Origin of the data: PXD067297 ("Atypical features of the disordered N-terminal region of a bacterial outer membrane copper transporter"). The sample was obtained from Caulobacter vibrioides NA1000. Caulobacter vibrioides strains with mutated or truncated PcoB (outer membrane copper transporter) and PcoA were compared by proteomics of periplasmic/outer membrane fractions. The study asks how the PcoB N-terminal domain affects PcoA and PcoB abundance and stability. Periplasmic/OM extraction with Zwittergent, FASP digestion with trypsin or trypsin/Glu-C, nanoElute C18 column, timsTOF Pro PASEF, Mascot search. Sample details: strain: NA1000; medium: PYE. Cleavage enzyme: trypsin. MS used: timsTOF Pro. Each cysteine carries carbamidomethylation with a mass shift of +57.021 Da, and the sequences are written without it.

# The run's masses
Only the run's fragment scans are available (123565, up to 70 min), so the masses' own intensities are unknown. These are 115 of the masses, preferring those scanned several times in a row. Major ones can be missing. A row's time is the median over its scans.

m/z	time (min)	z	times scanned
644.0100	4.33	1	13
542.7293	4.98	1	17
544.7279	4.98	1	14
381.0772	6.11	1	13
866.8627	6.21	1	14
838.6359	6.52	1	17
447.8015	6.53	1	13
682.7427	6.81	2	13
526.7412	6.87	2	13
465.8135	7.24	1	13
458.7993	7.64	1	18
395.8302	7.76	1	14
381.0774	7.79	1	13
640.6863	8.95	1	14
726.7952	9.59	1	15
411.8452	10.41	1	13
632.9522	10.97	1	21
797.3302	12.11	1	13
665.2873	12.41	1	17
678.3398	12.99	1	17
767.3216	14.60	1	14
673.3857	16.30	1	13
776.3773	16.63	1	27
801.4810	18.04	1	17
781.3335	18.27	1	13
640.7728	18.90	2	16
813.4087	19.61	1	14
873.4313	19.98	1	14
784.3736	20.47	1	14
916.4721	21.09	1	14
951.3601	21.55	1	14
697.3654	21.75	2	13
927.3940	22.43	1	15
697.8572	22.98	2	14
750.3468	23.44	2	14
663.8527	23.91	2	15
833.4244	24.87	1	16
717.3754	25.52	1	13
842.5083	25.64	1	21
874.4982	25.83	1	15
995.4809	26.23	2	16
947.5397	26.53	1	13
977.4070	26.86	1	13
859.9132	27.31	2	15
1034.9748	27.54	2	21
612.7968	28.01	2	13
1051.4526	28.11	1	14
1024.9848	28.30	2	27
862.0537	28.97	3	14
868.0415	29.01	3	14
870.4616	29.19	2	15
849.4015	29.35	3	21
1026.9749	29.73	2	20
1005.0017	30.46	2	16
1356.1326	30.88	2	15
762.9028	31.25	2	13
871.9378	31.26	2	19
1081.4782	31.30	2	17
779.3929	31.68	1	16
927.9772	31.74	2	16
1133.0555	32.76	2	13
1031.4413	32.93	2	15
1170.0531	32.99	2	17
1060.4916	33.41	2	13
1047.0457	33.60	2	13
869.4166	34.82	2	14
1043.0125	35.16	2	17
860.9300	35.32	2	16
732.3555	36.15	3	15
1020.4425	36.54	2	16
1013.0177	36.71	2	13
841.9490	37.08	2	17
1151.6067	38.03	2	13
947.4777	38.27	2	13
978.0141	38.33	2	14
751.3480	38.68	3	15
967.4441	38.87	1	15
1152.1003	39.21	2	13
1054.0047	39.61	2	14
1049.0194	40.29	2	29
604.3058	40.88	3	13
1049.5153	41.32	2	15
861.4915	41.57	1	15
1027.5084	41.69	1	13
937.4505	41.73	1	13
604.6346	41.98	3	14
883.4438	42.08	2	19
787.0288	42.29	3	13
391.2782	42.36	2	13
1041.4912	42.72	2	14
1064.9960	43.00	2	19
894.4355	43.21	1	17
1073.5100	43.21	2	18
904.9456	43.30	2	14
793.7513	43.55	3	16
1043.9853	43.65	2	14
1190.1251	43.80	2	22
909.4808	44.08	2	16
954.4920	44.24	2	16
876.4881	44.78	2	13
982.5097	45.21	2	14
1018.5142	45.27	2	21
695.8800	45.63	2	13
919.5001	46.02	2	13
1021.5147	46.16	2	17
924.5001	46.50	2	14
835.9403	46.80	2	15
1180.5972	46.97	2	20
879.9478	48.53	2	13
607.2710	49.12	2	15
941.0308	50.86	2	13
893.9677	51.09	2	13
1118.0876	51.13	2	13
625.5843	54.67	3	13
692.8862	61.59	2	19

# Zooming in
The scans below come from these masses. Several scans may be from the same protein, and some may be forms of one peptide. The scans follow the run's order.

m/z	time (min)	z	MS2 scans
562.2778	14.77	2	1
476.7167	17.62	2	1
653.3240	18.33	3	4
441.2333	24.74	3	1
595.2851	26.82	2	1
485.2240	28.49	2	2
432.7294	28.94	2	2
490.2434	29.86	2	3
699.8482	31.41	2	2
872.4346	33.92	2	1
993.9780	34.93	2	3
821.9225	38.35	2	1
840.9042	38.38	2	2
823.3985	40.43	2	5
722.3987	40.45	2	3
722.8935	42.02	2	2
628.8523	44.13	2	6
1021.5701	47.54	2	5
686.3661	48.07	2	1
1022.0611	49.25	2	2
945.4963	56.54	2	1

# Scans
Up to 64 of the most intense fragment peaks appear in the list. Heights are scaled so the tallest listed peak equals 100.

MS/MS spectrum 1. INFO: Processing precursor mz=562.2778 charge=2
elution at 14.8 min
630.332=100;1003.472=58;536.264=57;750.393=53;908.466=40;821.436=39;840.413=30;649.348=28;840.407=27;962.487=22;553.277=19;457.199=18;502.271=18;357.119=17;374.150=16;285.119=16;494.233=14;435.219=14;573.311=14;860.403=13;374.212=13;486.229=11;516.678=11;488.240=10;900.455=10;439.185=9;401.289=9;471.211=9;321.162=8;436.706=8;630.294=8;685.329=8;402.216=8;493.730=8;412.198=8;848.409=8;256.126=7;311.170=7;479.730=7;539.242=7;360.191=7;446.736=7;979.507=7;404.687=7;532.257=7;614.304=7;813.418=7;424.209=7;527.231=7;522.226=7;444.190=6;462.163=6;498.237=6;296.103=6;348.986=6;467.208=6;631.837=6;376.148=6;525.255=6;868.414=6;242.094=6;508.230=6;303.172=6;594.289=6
Plausible peptides: {"SGASATITSSGGK": "almost certain"}
Protein: TonB-dependent outer membrane receptor (CCNA_01155, A0A0H3C8S1)
Ion assignments: 285.119 [b4-18]; 402.216 [y9-18^2]; 435.219 [y5]; 457.199 [b6-18]; 536.264 [y6]; 553.277 [precursor-18^2]; 649.348 [y7]; 750.393 [y8]; 821.436 [y9]; 908.466 [y10]; 962.487 [y11-17]; 979.507 [y11]

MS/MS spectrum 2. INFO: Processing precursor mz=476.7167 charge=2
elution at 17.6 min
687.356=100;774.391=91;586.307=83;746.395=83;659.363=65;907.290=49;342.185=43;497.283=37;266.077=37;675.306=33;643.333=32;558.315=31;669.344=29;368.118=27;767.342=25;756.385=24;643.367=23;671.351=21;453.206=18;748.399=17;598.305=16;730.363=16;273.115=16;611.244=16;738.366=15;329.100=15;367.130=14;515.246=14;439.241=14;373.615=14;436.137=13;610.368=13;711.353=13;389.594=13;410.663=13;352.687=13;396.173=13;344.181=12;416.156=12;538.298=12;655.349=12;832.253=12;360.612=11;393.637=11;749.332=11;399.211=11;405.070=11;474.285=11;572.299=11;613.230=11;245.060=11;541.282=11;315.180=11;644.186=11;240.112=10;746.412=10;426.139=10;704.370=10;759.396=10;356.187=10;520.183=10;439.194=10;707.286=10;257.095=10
Plausible peptides: {"GQRPFTSC": "almost certain"}
Protein: TonB-dependent outer membrane receptor (CCNA_01155, A0A0H3C8S1)
Ion assignments: 266.077 [y2]; 342.185 [b3]; 344.181 [b6^2]; 367.130 [y3]; 439.194 [y7-18^2]; 439.241 [b4]; 558.315 [a5]; 586.307 [b5]; 611.244 [y5]; 659.363 [a6]; 669.344 [b6-18]; 687.356 [b6]; 746.395 [a7]; 749.332 [y6-18]; 756.385 [b7-18]; 767.342 [y6]; 774.391 [b7]

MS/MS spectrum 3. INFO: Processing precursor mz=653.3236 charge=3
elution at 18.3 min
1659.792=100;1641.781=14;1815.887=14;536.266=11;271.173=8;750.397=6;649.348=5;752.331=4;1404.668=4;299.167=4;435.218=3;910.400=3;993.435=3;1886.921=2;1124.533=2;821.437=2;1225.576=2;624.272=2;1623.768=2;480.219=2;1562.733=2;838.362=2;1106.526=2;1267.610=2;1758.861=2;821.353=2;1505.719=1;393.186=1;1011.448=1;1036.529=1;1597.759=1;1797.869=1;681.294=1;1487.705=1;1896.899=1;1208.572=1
Compared with scan 1, this peptide measures about 834.41 Da heavier. Recurring here: that scan's y5, y6, y7, y8 and y9.
Plausible peptides: {"AAGVPGTHSGSGASATITSSGGK": "highly likely", "AAGVPGTHSGAGSSATITSSGGK": "less likely"}
Protein: TonB-dependent outer membrane receptor (CCNA_01155, A0A0H3C8S1)
Ion assignments, assuming the first: 299.167 [b4]; 393.186 [internal PGTH]; 435.218 [y5]; 480.219 [internal PGTHS]; 536.266 [y6]; 649.348 [y7]; 750.397 [y8]; 821.437 [y9]; 1036.529 [y12]; 1106.526 [y13-17]; 1208.572 [b15]; 1267.610 [y15]; 1404.668 [y16]; 1487.705 [y17-18]; 1505.719 [y17]; 1562.733 [y18]; 1641.781 [y19-18]; 1659.792 [y19]; 1758.861 [y20]; 1797.869 [y21-18]; 1815.887 [y21]; 1886.921 [y22]

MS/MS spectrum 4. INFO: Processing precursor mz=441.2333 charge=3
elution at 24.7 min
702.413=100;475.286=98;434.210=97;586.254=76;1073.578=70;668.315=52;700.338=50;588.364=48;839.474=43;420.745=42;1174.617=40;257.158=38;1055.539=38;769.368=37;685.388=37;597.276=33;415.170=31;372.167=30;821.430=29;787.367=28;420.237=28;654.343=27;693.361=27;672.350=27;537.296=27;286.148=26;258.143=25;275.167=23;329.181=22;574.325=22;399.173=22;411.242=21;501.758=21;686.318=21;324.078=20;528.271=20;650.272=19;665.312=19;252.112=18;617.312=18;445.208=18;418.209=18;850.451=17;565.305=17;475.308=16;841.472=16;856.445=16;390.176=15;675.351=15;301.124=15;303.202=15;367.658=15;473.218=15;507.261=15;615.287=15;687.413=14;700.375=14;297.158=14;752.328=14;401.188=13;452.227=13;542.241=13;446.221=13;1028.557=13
Plausible peptides: {"FTAYHNISLQK": "about even", "FTAYHNLSLQK": "about even"}
Protein: TonB-dependent outer membrane receptor (CCNA_01155, A0A0H3C8S1)
Ion assignments, assuming the first: 257.158 [y2-18]; 258.143 [y2-17]; 275.167 [y2]; 329.181 [internal SLQ]; 372.167 [internal AYH]; 411.242 [y7-18^2]; 415.170 [internal YHN]; 420.237 [y7^2]; 452.227 [internal HNIS]; 475.286 [y4]; 537.296 [y9^2]; 588.364 [y5]; 685.388 [y6-17]; 702.413 [y6]; 839.474 [y7]; 1073.578 [y9]; 1174.617 [y10]

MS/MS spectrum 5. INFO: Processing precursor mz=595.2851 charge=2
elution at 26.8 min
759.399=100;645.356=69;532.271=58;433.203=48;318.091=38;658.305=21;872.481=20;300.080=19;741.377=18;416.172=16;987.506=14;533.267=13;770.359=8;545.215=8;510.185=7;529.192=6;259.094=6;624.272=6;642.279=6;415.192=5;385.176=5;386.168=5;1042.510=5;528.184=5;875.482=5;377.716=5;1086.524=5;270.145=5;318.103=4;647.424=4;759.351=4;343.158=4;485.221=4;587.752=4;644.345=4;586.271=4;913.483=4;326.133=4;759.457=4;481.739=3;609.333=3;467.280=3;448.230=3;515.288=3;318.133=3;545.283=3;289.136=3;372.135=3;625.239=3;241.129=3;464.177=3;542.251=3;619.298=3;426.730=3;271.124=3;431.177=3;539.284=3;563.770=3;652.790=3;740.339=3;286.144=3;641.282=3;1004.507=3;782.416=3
Plausible peptides: {"DSDLNLVREE": "almost certain"}
Protein: Thiol:disulfide interchange protein tlpA (CCNA_02293, A0A0H3CAB2)
Ion assignments: 259.094 [y2-18]; 300.080 [b3-18]; 318.091 [b3]; 343.158 [internal DLN]; 415.192 [y3-18]; 416.172 [y3-17]; 431.177 [b4]; 433.203 [y3]; 448.230 [b8-18^2]; 528.184 [b5-17]; 532.271 [y4]; 545.215 [b5]; 641.282 [b6-17]; 645.356 [y5]; 658.305 [b6]; 740.339 [b7-17]; 741.377 [y6-18]; 759.399 [y6]; 872.481 [y7]; 913.483 [b8]; 987.506 [y8]; 1042.510 [b9]

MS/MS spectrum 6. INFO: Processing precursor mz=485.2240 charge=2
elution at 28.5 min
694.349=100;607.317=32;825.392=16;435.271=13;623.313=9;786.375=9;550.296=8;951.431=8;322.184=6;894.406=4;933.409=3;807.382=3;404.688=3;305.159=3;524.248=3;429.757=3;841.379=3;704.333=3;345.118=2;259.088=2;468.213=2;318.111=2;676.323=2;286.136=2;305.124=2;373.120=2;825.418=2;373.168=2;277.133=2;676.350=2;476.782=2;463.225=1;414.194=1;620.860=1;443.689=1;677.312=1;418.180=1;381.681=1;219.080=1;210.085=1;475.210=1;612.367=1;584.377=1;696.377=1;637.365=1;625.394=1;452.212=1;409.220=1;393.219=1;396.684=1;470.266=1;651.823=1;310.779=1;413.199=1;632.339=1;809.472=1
Plausible peptides: {"GSMSGDLFR": "almost certain"}
Protein: TonB-dependent outer membrane receptor (CCNA_01155, A0A0H3C8S1)
Ion assignments: 219.080 [internal SM]; 286.136 [internal GDL]; 305.159 [y2-17]; 322.184 [y2]; 345.118 [b4-18]; 373.168 [internal SGDL]; 404.688 [y7-17^2]; 413.199 [y7^2]; 435.271 [y3]; 550.296 [y4]; 607.317 [y5]; 694.349 [y6]; 807.382 [y7-18]; 825.392 [y7]; 894.406 [y8-18]

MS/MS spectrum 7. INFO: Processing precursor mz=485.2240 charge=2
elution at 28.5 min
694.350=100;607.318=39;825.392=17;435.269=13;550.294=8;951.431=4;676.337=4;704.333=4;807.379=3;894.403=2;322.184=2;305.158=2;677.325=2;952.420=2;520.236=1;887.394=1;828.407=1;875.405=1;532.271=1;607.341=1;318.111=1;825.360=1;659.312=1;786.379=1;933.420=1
The same precursor as scan 6 and at about the same time. Shared peaks include that scan's y2, y3, y4, y5, y6 and y7.
Plausible peptides: {"GSMSGDLFR": "almost certain"}
Protein: TonB-dependent outer membrane receptor (CCNA_01155, A0A0H3C8S1)
Ion assignments: 305.158 [y2-17]; 322.184 [y2]; 435.269 [y3]; 550.294 [y4]; 607.318 [y5]; 676.337 [y6-18]; 677.325 [y6-17]; 694.350 [y6]; 807.379 [y7-18]; 825.392 [y7]; 894.403 [y8-18]

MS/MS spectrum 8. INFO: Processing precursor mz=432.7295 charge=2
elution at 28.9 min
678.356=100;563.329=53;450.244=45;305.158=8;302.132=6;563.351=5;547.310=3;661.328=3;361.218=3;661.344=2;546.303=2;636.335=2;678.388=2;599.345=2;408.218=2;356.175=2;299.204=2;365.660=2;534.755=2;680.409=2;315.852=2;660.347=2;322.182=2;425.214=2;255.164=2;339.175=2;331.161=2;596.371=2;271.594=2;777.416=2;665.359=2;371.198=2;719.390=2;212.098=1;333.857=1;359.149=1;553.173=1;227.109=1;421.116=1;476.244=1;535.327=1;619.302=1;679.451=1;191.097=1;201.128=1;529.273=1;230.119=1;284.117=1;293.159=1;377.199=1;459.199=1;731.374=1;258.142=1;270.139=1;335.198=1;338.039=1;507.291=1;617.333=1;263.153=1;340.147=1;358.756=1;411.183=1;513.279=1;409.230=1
Plausible peptides: {"SVDIGAFR": "almost certain"}
Protein: TonB-dependent outer membrane receptor (CCNA_01155, A0A0H3C8S1)
Ion assignments: 284.117 [b3-18]; 302.132 [b3]; 305.158 [y2-17]; 322.182 [y2]; 331.161 [y6-17^2]; 450.244 [y4]; 546.303 [y5-17]; 563.329 [y5]; 660.347 [y6-18]; 661.328 [y6-17]; 678.356 [y6]; 777.416 [y7]

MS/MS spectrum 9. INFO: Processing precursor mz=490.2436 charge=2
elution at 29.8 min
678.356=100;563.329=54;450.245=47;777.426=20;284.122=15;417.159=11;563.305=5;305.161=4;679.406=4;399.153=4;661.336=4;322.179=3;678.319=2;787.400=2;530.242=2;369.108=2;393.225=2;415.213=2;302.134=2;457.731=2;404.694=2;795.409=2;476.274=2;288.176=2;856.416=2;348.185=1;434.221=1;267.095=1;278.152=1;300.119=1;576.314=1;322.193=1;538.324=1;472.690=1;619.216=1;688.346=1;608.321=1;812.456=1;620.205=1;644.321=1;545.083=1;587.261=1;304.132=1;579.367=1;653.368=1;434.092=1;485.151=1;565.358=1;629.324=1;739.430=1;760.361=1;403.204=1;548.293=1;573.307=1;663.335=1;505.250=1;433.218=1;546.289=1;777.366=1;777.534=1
Compared with scan 8, this peptide measures about 115.03 Da heavier. The peaks in common include that scan's y4, y5, y6 and y7. Shifted by that mass: scan 8's b3 to 417.159 (b4 here).
Plausible peptides: {"DSVDIGAFR": "almost certain"}
Protein: TonB-dependent outer membrane receptor (CCNA_01155, A0A0H3C8S1)
Ion assignments: 284.122 [b3-18]; 302.134 [b3]; 305.161 [y2-17]; 322.193 [y2]; 393.225 [y3]; 399.153 [b4-18]; 417.159 [b4]; 433.218 [y4-17]; 450.245 [y4]; 530.242 [b5]; 563.329 [y5]; 587.261 [b6]; 661.336 [y6-17]; 678.356 [y6]; 777.426 [y7]

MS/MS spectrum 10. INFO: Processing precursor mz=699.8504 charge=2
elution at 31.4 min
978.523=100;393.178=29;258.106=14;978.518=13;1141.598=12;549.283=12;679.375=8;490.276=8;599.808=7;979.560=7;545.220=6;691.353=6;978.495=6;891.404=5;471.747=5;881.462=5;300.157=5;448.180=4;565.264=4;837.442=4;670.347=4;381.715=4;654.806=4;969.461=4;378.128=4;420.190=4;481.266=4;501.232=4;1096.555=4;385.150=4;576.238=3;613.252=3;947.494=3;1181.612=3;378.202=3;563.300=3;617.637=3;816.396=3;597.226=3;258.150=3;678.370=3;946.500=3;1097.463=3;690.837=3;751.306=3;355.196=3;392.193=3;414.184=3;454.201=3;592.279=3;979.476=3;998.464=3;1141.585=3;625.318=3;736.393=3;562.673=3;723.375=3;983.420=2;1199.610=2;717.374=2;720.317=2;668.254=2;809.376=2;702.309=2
Plausible peptides: {"AQ(+0.98)GYPTTIIYDR": "almost certain"}
Protein: Thiol:disulfide interchange protein tlpA (CCNA_02293, A0A0H3CAB2)
Ion assignments: 258.106 [b3]; 381.715 [y6-18^2]; 599.808 [y10^2]; 679.375 [y5]; 690.837 [precursor-18^2]; 702.309 [b7-18]; 720.317 [b7]; 881.462 [y7]; 978.523 [y8]; 1141.585 [y9]

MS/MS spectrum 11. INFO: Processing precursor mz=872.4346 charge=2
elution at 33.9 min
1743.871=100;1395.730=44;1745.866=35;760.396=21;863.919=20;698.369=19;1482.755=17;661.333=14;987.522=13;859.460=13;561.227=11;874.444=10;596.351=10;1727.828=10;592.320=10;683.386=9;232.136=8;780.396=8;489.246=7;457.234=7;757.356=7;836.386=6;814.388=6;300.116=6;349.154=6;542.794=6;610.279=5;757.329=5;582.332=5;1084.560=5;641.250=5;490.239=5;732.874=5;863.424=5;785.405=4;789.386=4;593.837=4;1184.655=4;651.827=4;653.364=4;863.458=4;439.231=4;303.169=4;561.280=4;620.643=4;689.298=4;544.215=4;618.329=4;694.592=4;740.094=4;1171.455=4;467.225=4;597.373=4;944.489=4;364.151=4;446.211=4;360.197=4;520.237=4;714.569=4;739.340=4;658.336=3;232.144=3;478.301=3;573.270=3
Plausible peptides: {"FNSPDPVQVVTAEQGR": "almost certain"}
Protein: TonB-dependent outer membrane receptor (CCNA_01155, A0A0H3C8S1)
Ion assignments: 232.144 [y2]; 349.154 [b3]; 360.197 [y3]; 446.211 [b4]; 489.246 [y4]; 544.215 [b5-17]; 561.227 [b5]; 592.320 [y11^2]; 641.250 [b6-17]; 661.333 [y6]; 698.369 [y13^2]; 732.874 [y14-18^2]; 739.340 [b7-18]; 757.356 [b7]; 760.396 [y7]; 859.460 [y8]; 863.424 [precursor-18^2]; 863.919 [precursor-17^2]; 987.522 [y9]; 1395.730 [y13]; 1482.755 [y14]; 1743.871 [precursor]

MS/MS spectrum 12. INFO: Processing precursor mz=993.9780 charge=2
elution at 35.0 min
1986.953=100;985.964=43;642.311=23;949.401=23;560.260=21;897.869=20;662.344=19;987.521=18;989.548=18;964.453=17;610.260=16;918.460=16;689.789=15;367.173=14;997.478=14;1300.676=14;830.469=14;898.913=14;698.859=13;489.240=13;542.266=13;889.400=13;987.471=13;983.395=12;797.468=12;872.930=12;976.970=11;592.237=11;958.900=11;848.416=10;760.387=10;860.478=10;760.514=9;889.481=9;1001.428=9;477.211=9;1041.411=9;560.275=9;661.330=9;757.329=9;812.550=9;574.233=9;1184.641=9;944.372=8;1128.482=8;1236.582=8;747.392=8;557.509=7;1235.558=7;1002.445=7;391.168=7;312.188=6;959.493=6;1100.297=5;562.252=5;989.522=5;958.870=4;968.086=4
Relative to scan 11, the neutral mass is about 243.09 Da heavier. Recurring here: that scan's y4, y6, y7 and y9. Moved by the same mass: scan 11's b3 to 592.237 (b5 here).
Plausible peptides: {"NEFNSPDPVQVVTAEQGR": "highly likely"}
Protein: TonB-dependent outer membrane receptor (CCNA_01155, A0A0H3C8S1)
Ion assignments: 391.168 [b3]; 489.240 [y4]; 542.266 [y5-18]; 560.275 [y5]; 574.233 [b5-18]; 592.237 [b5]; 661.330 [y6]; 760.387 [y7]; 983.395 [b9-17]; 987.521 [y9]; 1128.482 [b10]; 1986.953 [precursor]

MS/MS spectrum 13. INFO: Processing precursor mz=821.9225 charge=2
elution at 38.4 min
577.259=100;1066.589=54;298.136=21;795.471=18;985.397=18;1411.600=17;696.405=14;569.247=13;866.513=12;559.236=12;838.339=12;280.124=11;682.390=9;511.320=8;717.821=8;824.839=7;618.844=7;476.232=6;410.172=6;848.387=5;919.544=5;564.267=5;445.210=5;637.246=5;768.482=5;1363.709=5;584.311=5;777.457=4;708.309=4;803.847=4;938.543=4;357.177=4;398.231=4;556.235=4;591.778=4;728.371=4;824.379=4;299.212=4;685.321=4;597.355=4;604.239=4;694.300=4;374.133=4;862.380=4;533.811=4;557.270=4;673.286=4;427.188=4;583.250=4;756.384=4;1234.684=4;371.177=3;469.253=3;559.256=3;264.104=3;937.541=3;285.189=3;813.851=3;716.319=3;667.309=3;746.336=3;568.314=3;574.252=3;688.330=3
Plausible peptides: {"IVLGQGGAVAAEPAEFN": "almost certain"}
Protein: Exodeoxyribonuclease 7 small subunit (xseB, B8GXC6)
Ion assignments: 280.124 [y2]; 445.210 [internal PAEF]; 511.320 [b5]; 559.256 [y5-18]; 577.259 [y5]; 696.405 [b8]; 777.457 [b9-18]; 795.471 [b9]; 848.387 [y8]; 866.513 [b10]; 919.544 [b11-18]; 937.541 [b11]; 1066.589 [b12]; 1234.684 [b14]; 1363.709 [b15]

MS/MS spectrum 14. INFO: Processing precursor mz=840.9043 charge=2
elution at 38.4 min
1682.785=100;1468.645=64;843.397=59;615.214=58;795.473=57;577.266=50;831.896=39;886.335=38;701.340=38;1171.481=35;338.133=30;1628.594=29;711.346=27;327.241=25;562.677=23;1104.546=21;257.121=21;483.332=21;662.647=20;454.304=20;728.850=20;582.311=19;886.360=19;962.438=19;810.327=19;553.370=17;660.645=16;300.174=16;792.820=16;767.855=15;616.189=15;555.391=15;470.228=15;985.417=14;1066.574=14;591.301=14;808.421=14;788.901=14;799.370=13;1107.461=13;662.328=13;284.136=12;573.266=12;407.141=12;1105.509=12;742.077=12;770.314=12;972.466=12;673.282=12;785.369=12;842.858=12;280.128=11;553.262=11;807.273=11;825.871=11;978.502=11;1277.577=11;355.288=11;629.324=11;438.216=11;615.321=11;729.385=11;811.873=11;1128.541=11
Plausible peptides: {"IVLGQGGAVAAEPAEFN with a potassium ion in place of a proton (+37.956 Da) (unlocalised)": "about even"}
Protein: Exodeoxyribonuclease 7 small subunit (xseB, B8GXC6), if the peptide is right
Ion assignments: 280.128 [y2]; 615.214 [y5]; 795.473 [b9]; 831.896 [precursor-18^2]; 886.335 [y8]; 985.417 [y9]; 1066.574 [b12]; 1468.645 [y15]

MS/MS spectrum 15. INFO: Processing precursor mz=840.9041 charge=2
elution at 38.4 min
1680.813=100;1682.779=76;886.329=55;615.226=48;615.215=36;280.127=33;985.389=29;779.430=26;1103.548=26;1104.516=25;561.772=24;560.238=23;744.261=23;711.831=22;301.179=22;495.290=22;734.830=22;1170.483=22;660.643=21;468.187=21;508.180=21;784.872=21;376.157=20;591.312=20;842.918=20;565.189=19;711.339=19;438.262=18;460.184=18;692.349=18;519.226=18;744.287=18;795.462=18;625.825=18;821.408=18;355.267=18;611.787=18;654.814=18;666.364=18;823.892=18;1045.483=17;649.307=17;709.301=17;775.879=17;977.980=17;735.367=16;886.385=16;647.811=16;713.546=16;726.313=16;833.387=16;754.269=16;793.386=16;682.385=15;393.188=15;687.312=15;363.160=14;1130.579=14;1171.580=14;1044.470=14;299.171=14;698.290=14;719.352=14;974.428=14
Plausible peptides: {"IVLGQGGAVAAEPAEFN, carrying a potassium ion in place of a proton (+37.956 Da) at an undetermined site": "about even"}
Protein: Exodeoxyribonuclease 7 small subunit (xseB, B8GXC6), if the peptide is right
Ion assignments: 280.127 [y2]; 615.215 [y5]; 744.261 [y6]; 795.462 [b9]; 886.329 [y8]; 985.389 [y9]; 1170.483 [y12]

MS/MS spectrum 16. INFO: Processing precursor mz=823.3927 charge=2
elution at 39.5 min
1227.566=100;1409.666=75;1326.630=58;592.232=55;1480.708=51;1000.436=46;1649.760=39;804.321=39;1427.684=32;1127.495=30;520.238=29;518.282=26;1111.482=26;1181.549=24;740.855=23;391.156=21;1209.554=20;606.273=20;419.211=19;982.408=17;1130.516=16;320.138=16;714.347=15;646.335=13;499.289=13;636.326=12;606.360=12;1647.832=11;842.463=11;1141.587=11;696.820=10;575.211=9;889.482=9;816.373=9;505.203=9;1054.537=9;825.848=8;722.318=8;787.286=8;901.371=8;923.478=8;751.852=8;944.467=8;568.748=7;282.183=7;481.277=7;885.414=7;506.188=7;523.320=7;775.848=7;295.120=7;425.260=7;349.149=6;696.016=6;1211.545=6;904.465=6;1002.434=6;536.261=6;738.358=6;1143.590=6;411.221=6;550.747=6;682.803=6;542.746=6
Against scan 12, the neutral mass is about 341.17 Da lighter. The peaks in common include scan 12's b5. Shifted by that mass: that scan's y7 to 419.211 (y4 here), y9 to 646.335 (y6 here).
Plausible peptides: {"NEFNSPDPVQVVTAE": "almost certain"}
Protein: TonB-dependent outer membrane receptor (CCNA_01155, A0A0H3C8S1)
Ion assignments: 349.149 [internal FNS]; 391.156 [b3]; 419.211 [y4]; 505.203 [b4]; 518.282 [y5]; 523.320 [internal PVQVV]; 575.211 [b5-17]; 592.232 [b5]; 646.335 [y6]; 787.286 [b7-17]; 804.321 [b7]; 842.463 [y8]; 901.371 [b8]; 982.408 [b9-18]; 1000.436 [b9]; 1054.537 [y10]; 1111.482 [b10-17]; 1141.587 [y11]; 1209.554 [b11-18]; 1227.566 [b11]; 1326.630 [b12]; 1409.666 [b13-18]; 1427.684 [b13]; 1480.708 [b14-18]

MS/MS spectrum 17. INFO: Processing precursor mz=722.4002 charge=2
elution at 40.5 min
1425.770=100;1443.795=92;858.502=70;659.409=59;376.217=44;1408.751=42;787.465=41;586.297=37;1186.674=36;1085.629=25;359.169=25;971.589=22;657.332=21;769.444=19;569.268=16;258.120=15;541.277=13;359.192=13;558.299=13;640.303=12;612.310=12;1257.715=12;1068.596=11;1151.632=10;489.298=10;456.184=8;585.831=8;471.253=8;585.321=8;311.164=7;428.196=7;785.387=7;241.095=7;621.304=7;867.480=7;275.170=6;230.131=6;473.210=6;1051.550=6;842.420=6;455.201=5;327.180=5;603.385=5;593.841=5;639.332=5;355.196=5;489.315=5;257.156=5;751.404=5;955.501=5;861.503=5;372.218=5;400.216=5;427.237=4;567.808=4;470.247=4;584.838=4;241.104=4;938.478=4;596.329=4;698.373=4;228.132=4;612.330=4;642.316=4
Plausible peptides: {"WATNLAQGLITQK": "almost certain"}
Protein: TonB-dependent outer membrane receptor (CCNA_01155, A0A0H3C8S1)
Ion assignments: 228.132 [internal NL]; 230.131 [a2]; 258.120 [b2]; 275.170 [y2]; 359.169 [b3]; 359.192 [y3-17]; 376.217 [y3]; 400.216 [internal ATNL]; 455.201 [b4-18]; 456.184 [b4-17]; 473.210 [b4]; 489.298 [y4]; 558.299 [a5]; 569.268 [b5-17]; 584.838 [y11-18^2]; 585.321 [y11-17^2]; 586.297 [b5]; 593.841 [y11^2]; 639.332 [b6-18]; 640.303 [b6-17]; 657.332 [b6]; 659.409 [y6]; 769.444 [y7-18]; 785.387 [b7]; 787.465 [y7]; 842.420 [b8]; 858.502 [y8]; 938.478 [b9-17]; 955.501 [b9]; 971.589 [y9]; 1051.550 [b10-17]; 1068.596 [b10]; 1085.629 [y10]; 1151.632 [b11-18]; 1186.674 [y11]; 1257.715 [y12]; 1443.795 [precursor]

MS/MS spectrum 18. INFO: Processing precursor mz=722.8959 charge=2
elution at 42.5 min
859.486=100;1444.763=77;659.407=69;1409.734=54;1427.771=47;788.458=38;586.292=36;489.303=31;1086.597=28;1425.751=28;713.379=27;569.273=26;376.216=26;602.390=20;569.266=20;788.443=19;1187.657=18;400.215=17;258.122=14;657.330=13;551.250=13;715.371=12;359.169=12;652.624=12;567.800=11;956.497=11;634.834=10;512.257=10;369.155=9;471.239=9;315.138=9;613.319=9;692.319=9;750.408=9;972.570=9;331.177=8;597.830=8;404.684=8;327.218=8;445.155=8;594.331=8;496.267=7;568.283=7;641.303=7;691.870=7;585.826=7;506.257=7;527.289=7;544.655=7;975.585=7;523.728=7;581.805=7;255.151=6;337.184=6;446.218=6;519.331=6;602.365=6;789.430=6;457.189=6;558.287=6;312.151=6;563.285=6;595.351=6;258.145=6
Relative to scan 17, the neutral mass is about 0.99 Da heavier. Shared peaks include that scan's b2, b3, b5, b6, y3, y4 and y6. Shifted by that mass: that scan's b9 to 956.497, y7 to 788.458, y8 to 859.486, y9 to 972.570, y10 to 1086.597.
Plausible peptides: {"WATNLAQ(+0.98)GLITQK": "almost certain"}
Protein: TonB-dependent outer membrane receptor (CCNA_01155, A0A0H3C8S1)
Ion assignments: 258.122 [b2]; 258.145 [y2-17]; 331.177 [a3]; 359.169 [b3]; 376.216 [y3]; 400.215 [internal ATNL]; 489.303 [y4]; 568.283 [b5-18]; 569.273 [b5-17]; 585.826 [y11-17^2]; 586.292 [b5]; 594.331 [y11^2]; 602.390 [y5]; 657.330 [b6]; 659.407 [y6]; 788.458 [y7]; 859.486 [y8]; 956.497 [b9]; 972.570 [y9]; 1086.597 [y10]; 1187.657 [y11]

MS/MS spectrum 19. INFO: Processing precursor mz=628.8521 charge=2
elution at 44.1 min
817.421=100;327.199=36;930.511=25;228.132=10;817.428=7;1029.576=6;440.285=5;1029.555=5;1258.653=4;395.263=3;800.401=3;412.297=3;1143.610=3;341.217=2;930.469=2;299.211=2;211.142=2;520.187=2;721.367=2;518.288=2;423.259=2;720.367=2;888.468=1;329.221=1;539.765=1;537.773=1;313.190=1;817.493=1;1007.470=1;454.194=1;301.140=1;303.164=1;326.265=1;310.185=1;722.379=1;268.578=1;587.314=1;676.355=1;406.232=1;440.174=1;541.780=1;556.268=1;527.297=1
Plausible peptides: {"LNVLPMAITER": "almost certain"}
Protein: TonB-dependent outer membrane receptor (CCNA_01155, A0A0H3C8S1)
Ion assignments: 211.142 [internal LP]; 228.132 [b2]; 299.211 [a3]; 327.199 [b3]; 423.259 [b4-17]; 440.285 [b4]; 518.288 [y4]; 720.367 [y6]; 722.379 [b7-17]; 800.401 [y7-17]; 817.421 [y7]; 930.511 [y8]; 1029.576 [y9]; 1143.610 [y10]

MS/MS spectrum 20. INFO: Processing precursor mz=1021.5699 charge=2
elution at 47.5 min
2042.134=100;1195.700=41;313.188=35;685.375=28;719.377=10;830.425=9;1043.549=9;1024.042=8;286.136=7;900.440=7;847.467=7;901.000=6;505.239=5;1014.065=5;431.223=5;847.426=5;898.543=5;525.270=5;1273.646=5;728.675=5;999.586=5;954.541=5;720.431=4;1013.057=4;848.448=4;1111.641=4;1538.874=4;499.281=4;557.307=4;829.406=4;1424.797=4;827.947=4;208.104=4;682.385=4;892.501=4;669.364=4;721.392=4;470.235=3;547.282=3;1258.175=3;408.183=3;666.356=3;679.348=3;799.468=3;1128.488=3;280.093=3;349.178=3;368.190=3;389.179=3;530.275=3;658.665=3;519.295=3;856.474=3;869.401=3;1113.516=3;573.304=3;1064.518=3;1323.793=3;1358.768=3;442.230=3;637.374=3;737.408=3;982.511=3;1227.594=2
Plausible peptides: {"LQAAYATQPVTVLPISVDR": "almost certain"}
Protein: Thiol:disulfide interchange protein tlpA (CCNA_02293, A0A0H3CAB2)
Ion assignments: 313.188 [b3]; 519.295 [a5]; 547.282 [b5]; 669.364 [y6-17]; 719.377 [b7]; 799.468 [y7]; 829.406 [b8-18]; 847.426 [b8]; 856.474 [y16-18^2]; 898.543 [y8]; 901.000 [y17^2]; 999.586 [y9]; 1013.057 [precursor-17^2]; 1043.549 [b10]; 1195.700 [y11]; 1424.797 [y13]; 2042.134 [precursor]

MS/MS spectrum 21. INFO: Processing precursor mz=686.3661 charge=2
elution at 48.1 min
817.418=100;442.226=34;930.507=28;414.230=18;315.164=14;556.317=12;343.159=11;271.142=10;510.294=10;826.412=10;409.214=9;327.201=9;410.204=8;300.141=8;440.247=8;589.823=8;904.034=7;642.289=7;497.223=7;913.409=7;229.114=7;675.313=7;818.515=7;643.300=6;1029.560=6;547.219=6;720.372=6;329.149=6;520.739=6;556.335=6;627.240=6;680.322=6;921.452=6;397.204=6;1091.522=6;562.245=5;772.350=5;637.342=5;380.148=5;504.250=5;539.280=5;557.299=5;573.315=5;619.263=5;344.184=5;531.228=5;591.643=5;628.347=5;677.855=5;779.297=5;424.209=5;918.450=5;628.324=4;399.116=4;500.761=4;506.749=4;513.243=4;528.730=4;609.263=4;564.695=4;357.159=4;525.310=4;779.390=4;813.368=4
Relative to scan 19, the neutral mass is about 115.03 Da heavier. Recurring here: that scan's y6, y7, y8 and y9. Moved by the same mass: that scan's b2 to 343.159 (b3 here), b3 to 442.226 (b4 here).
Plausible peptides: {"DLNVLPMAITER": "more likely than not"}
Protein: TonB-dependent outer membrane receptor (CCNA_01155, A0A0H3C8S1), if the peptide is right
Ion assignments: 229.114 [b2]; 315.164 [a3]; 327.201 [internal LNV]; 343.159 [b3]; 409.214 [y7^2]; 414.230 [a4]; 442.226 [b4]; 677.855 [precursor-17^2]; 720.372 [y6]; 817.418 [y7]; 930.507 [y8]; 1029.560 [y9]

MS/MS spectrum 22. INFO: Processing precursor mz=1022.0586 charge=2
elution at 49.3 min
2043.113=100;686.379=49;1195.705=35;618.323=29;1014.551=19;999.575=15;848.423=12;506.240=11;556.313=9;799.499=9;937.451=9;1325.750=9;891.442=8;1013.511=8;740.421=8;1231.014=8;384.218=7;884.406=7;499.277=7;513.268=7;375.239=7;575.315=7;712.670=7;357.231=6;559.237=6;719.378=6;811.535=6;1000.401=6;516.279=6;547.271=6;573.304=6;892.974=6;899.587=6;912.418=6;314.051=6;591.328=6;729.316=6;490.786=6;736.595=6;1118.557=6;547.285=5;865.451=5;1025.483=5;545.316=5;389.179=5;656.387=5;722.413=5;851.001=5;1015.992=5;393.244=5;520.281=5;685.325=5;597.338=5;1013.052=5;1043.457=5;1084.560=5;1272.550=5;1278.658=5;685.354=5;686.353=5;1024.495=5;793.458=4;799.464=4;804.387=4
Relative to scan 20, the neutral mass is about 0.98 Da heavier. The peaks in common include that scan's b5, b7, y7, y9 and y11.
Plausible peptides: {"LQAAYATQ(+0.98)PVTVLPISVDR": "highly likely", "LQAAYATQPVTVLPISVDR at M+1": "less likely"}
Protein: Thiol:disulfide interchange protein tlpA (CCNA_02293, A0A0H3CAB2)
Ion assignments, assuming the first: 384.218 [b4]; 547.285 [b5]; 618.323 [b6]; 686.379 [y6]; 719.378 [b7]; 740.421 [y14-17^2]; 799.464 [y7]; 848.423 [b8]; 892.974 [y17-17^2]; 999.575 [y9]; 1013.052 [precursor-18^2]; 1195.705 [y11]; 2043.113 [precursor]

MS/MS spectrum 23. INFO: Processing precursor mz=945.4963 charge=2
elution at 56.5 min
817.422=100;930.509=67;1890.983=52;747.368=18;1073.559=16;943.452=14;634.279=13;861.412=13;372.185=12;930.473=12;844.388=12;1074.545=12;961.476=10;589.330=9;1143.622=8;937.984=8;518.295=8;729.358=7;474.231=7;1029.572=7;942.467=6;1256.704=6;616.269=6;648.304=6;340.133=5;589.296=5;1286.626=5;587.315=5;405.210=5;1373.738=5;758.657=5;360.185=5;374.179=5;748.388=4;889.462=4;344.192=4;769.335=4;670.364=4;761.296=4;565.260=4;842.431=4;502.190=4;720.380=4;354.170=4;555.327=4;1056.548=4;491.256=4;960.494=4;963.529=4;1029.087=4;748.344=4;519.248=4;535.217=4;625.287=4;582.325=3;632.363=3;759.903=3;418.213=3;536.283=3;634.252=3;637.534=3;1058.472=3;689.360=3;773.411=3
Compared with scan 19, the neutral mass is about 633.29 Da heavier. Shared peaks include scan 19's y4, y6, y7, y8, y9 and y10. Moved by the same mass: scan 19's b2 to 861.412 (b9 here), b4 to 1073.559 (b11 here).
Plausible peptides: {"GGVSAFDLNVLPMAITER": "almost certain"}
Protein: TonB-dependent outer membrane receptor (CCNA_01155, A0A0H3C8S1)
Ion assignments: 344.192 [a5]; 372.185 [b5]; 405.210 [y3]; 518.295 [y4]; 589.330 [y5]; 616.269 [b7-18]; 634.279 [b7]; 720.380 [y6]; 729.358 [b8-18]; 747.368 [b8]; 759.903 [y13^2]; 817.422 [y7]; 844.388 [b9-17]; 861.412 [b9]; 930.509 [y8]; 942.467 [b10-18]; 943.452 [b10-17]; 1029.572 [y9]; 1056.548 [b11-17]; 1073.559 [b11]; 1143.622 [y10]; 1256.704 [y11]

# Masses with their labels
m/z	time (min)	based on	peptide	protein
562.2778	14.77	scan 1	SGASATITSSGGK	TonB-dependent outer membrane receptor (A0A0H3C8S1)
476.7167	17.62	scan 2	GQRPFTSC	TonB-dependent outer membrane receptor (A0A0H3C8S1)
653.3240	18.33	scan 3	AAGVPGTHSGSGASATITSSGGK	TonB-dependent outer membrane receptor (A0A0H3C8S1)
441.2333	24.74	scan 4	FTAYHNISLQK (I or L uncertain)	TonB-dependent outer membrane receptor (A0A0H3C8S1)
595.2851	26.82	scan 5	DSDLNLVREE	Thiol:disulfide interchange protein tlpA (A0A0H3CAB2)
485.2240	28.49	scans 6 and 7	GSMSGDLFR	TonB-dependent outer membrane receptor (A0A0H3C8S1)
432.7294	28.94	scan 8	SVDIGAFR	TonB-dependent outer membrane receptor (A0A0H3C8S1)
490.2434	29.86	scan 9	DSVDIGAFR	TonB-dependent outer membrane receptor (A0A0H3C8S1)
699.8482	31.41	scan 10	AQ(+0.98)GYPTTIIYDR	Thiol:disulfide interchange protein tlpA (A0A0H3CAB2)
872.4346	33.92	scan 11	FNSPDPVQVVTAEQGR	TonB-dependent outer membrane receptor (A0A0H3C8S1)
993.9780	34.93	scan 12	NEFNSPDPVQVVTAEQGR	TonB-dependent outer membrane receptor (A0A0H3C8S1)
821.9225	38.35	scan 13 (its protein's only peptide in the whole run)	IVLGQGGAVAAEPAEFN	xseB (rests on one peptide)
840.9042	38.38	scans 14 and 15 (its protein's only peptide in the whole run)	IVLGQGGAVAAEPAEFN with a potassium ion in place of a proton (+37.956 Da) (unlocalised) (only a guess)	xseB, if the peptide is right (rests on one peptide)
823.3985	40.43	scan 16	NEFNSPDPVQVVTAE	TonB-dependent outer membrane receptor (A0A0H3C8S1)
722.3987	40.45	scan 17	WATNLAQGLITQK	TonB-dependent outer membrane receptor (A0A0H3C8S1)
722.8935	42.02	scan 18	WATNLAQ(+0.98)GLITQK	TonB-dependent outer membrane receptor (A0A0H3C8S1)
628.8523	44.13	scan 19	LNVLPMAITER	TonB-dependent outer membrane receptor (A0A0H3C8S1)
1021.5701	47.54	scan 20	LQAAYATQPVTVLPISVDR	Thiol:disulfide interchange protein tlpA (A0A0H3CAB2)
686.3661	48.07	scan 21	DLNVLPMAITER (uncertain)	TonB-dependent outer membrane receptor (A0A0H3C8S1), if the peptide is right
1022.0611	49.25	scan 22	LQAAYATQ(+0.98)PVTVLPISVDR	Thiol:disulfide interchange protein tlpA (A0A0H3CAB2)
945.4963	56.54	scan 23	GGVSAFDLNVLPMAITER	TonB-dependent outer membrane receptor (A0A0H3C8S1)

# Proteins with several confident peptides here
- Scans 1, 2, 3, 4, 6, 7, 8, 9, 11, 12, 16, 17, 18, 19 and 23: 13 peptides of TonB-dependent outer membrane receptor (CCNA_01155, A0A0H3C8S1). These scans cover residues 53-70, 138-155, 234-241, 471-479, 535-543, 681-693, 700-722 and 911-921 of its 977 residues. Scan 21 may belong here too.
- Scans 5, 10, 20 and 22: 3 peptides of Thiol:disulfide interchange protein tlpA (CCNA_02293, A0A0H3CAB2). These scans cover residues 116-144 and 169-180 of its 210 residues.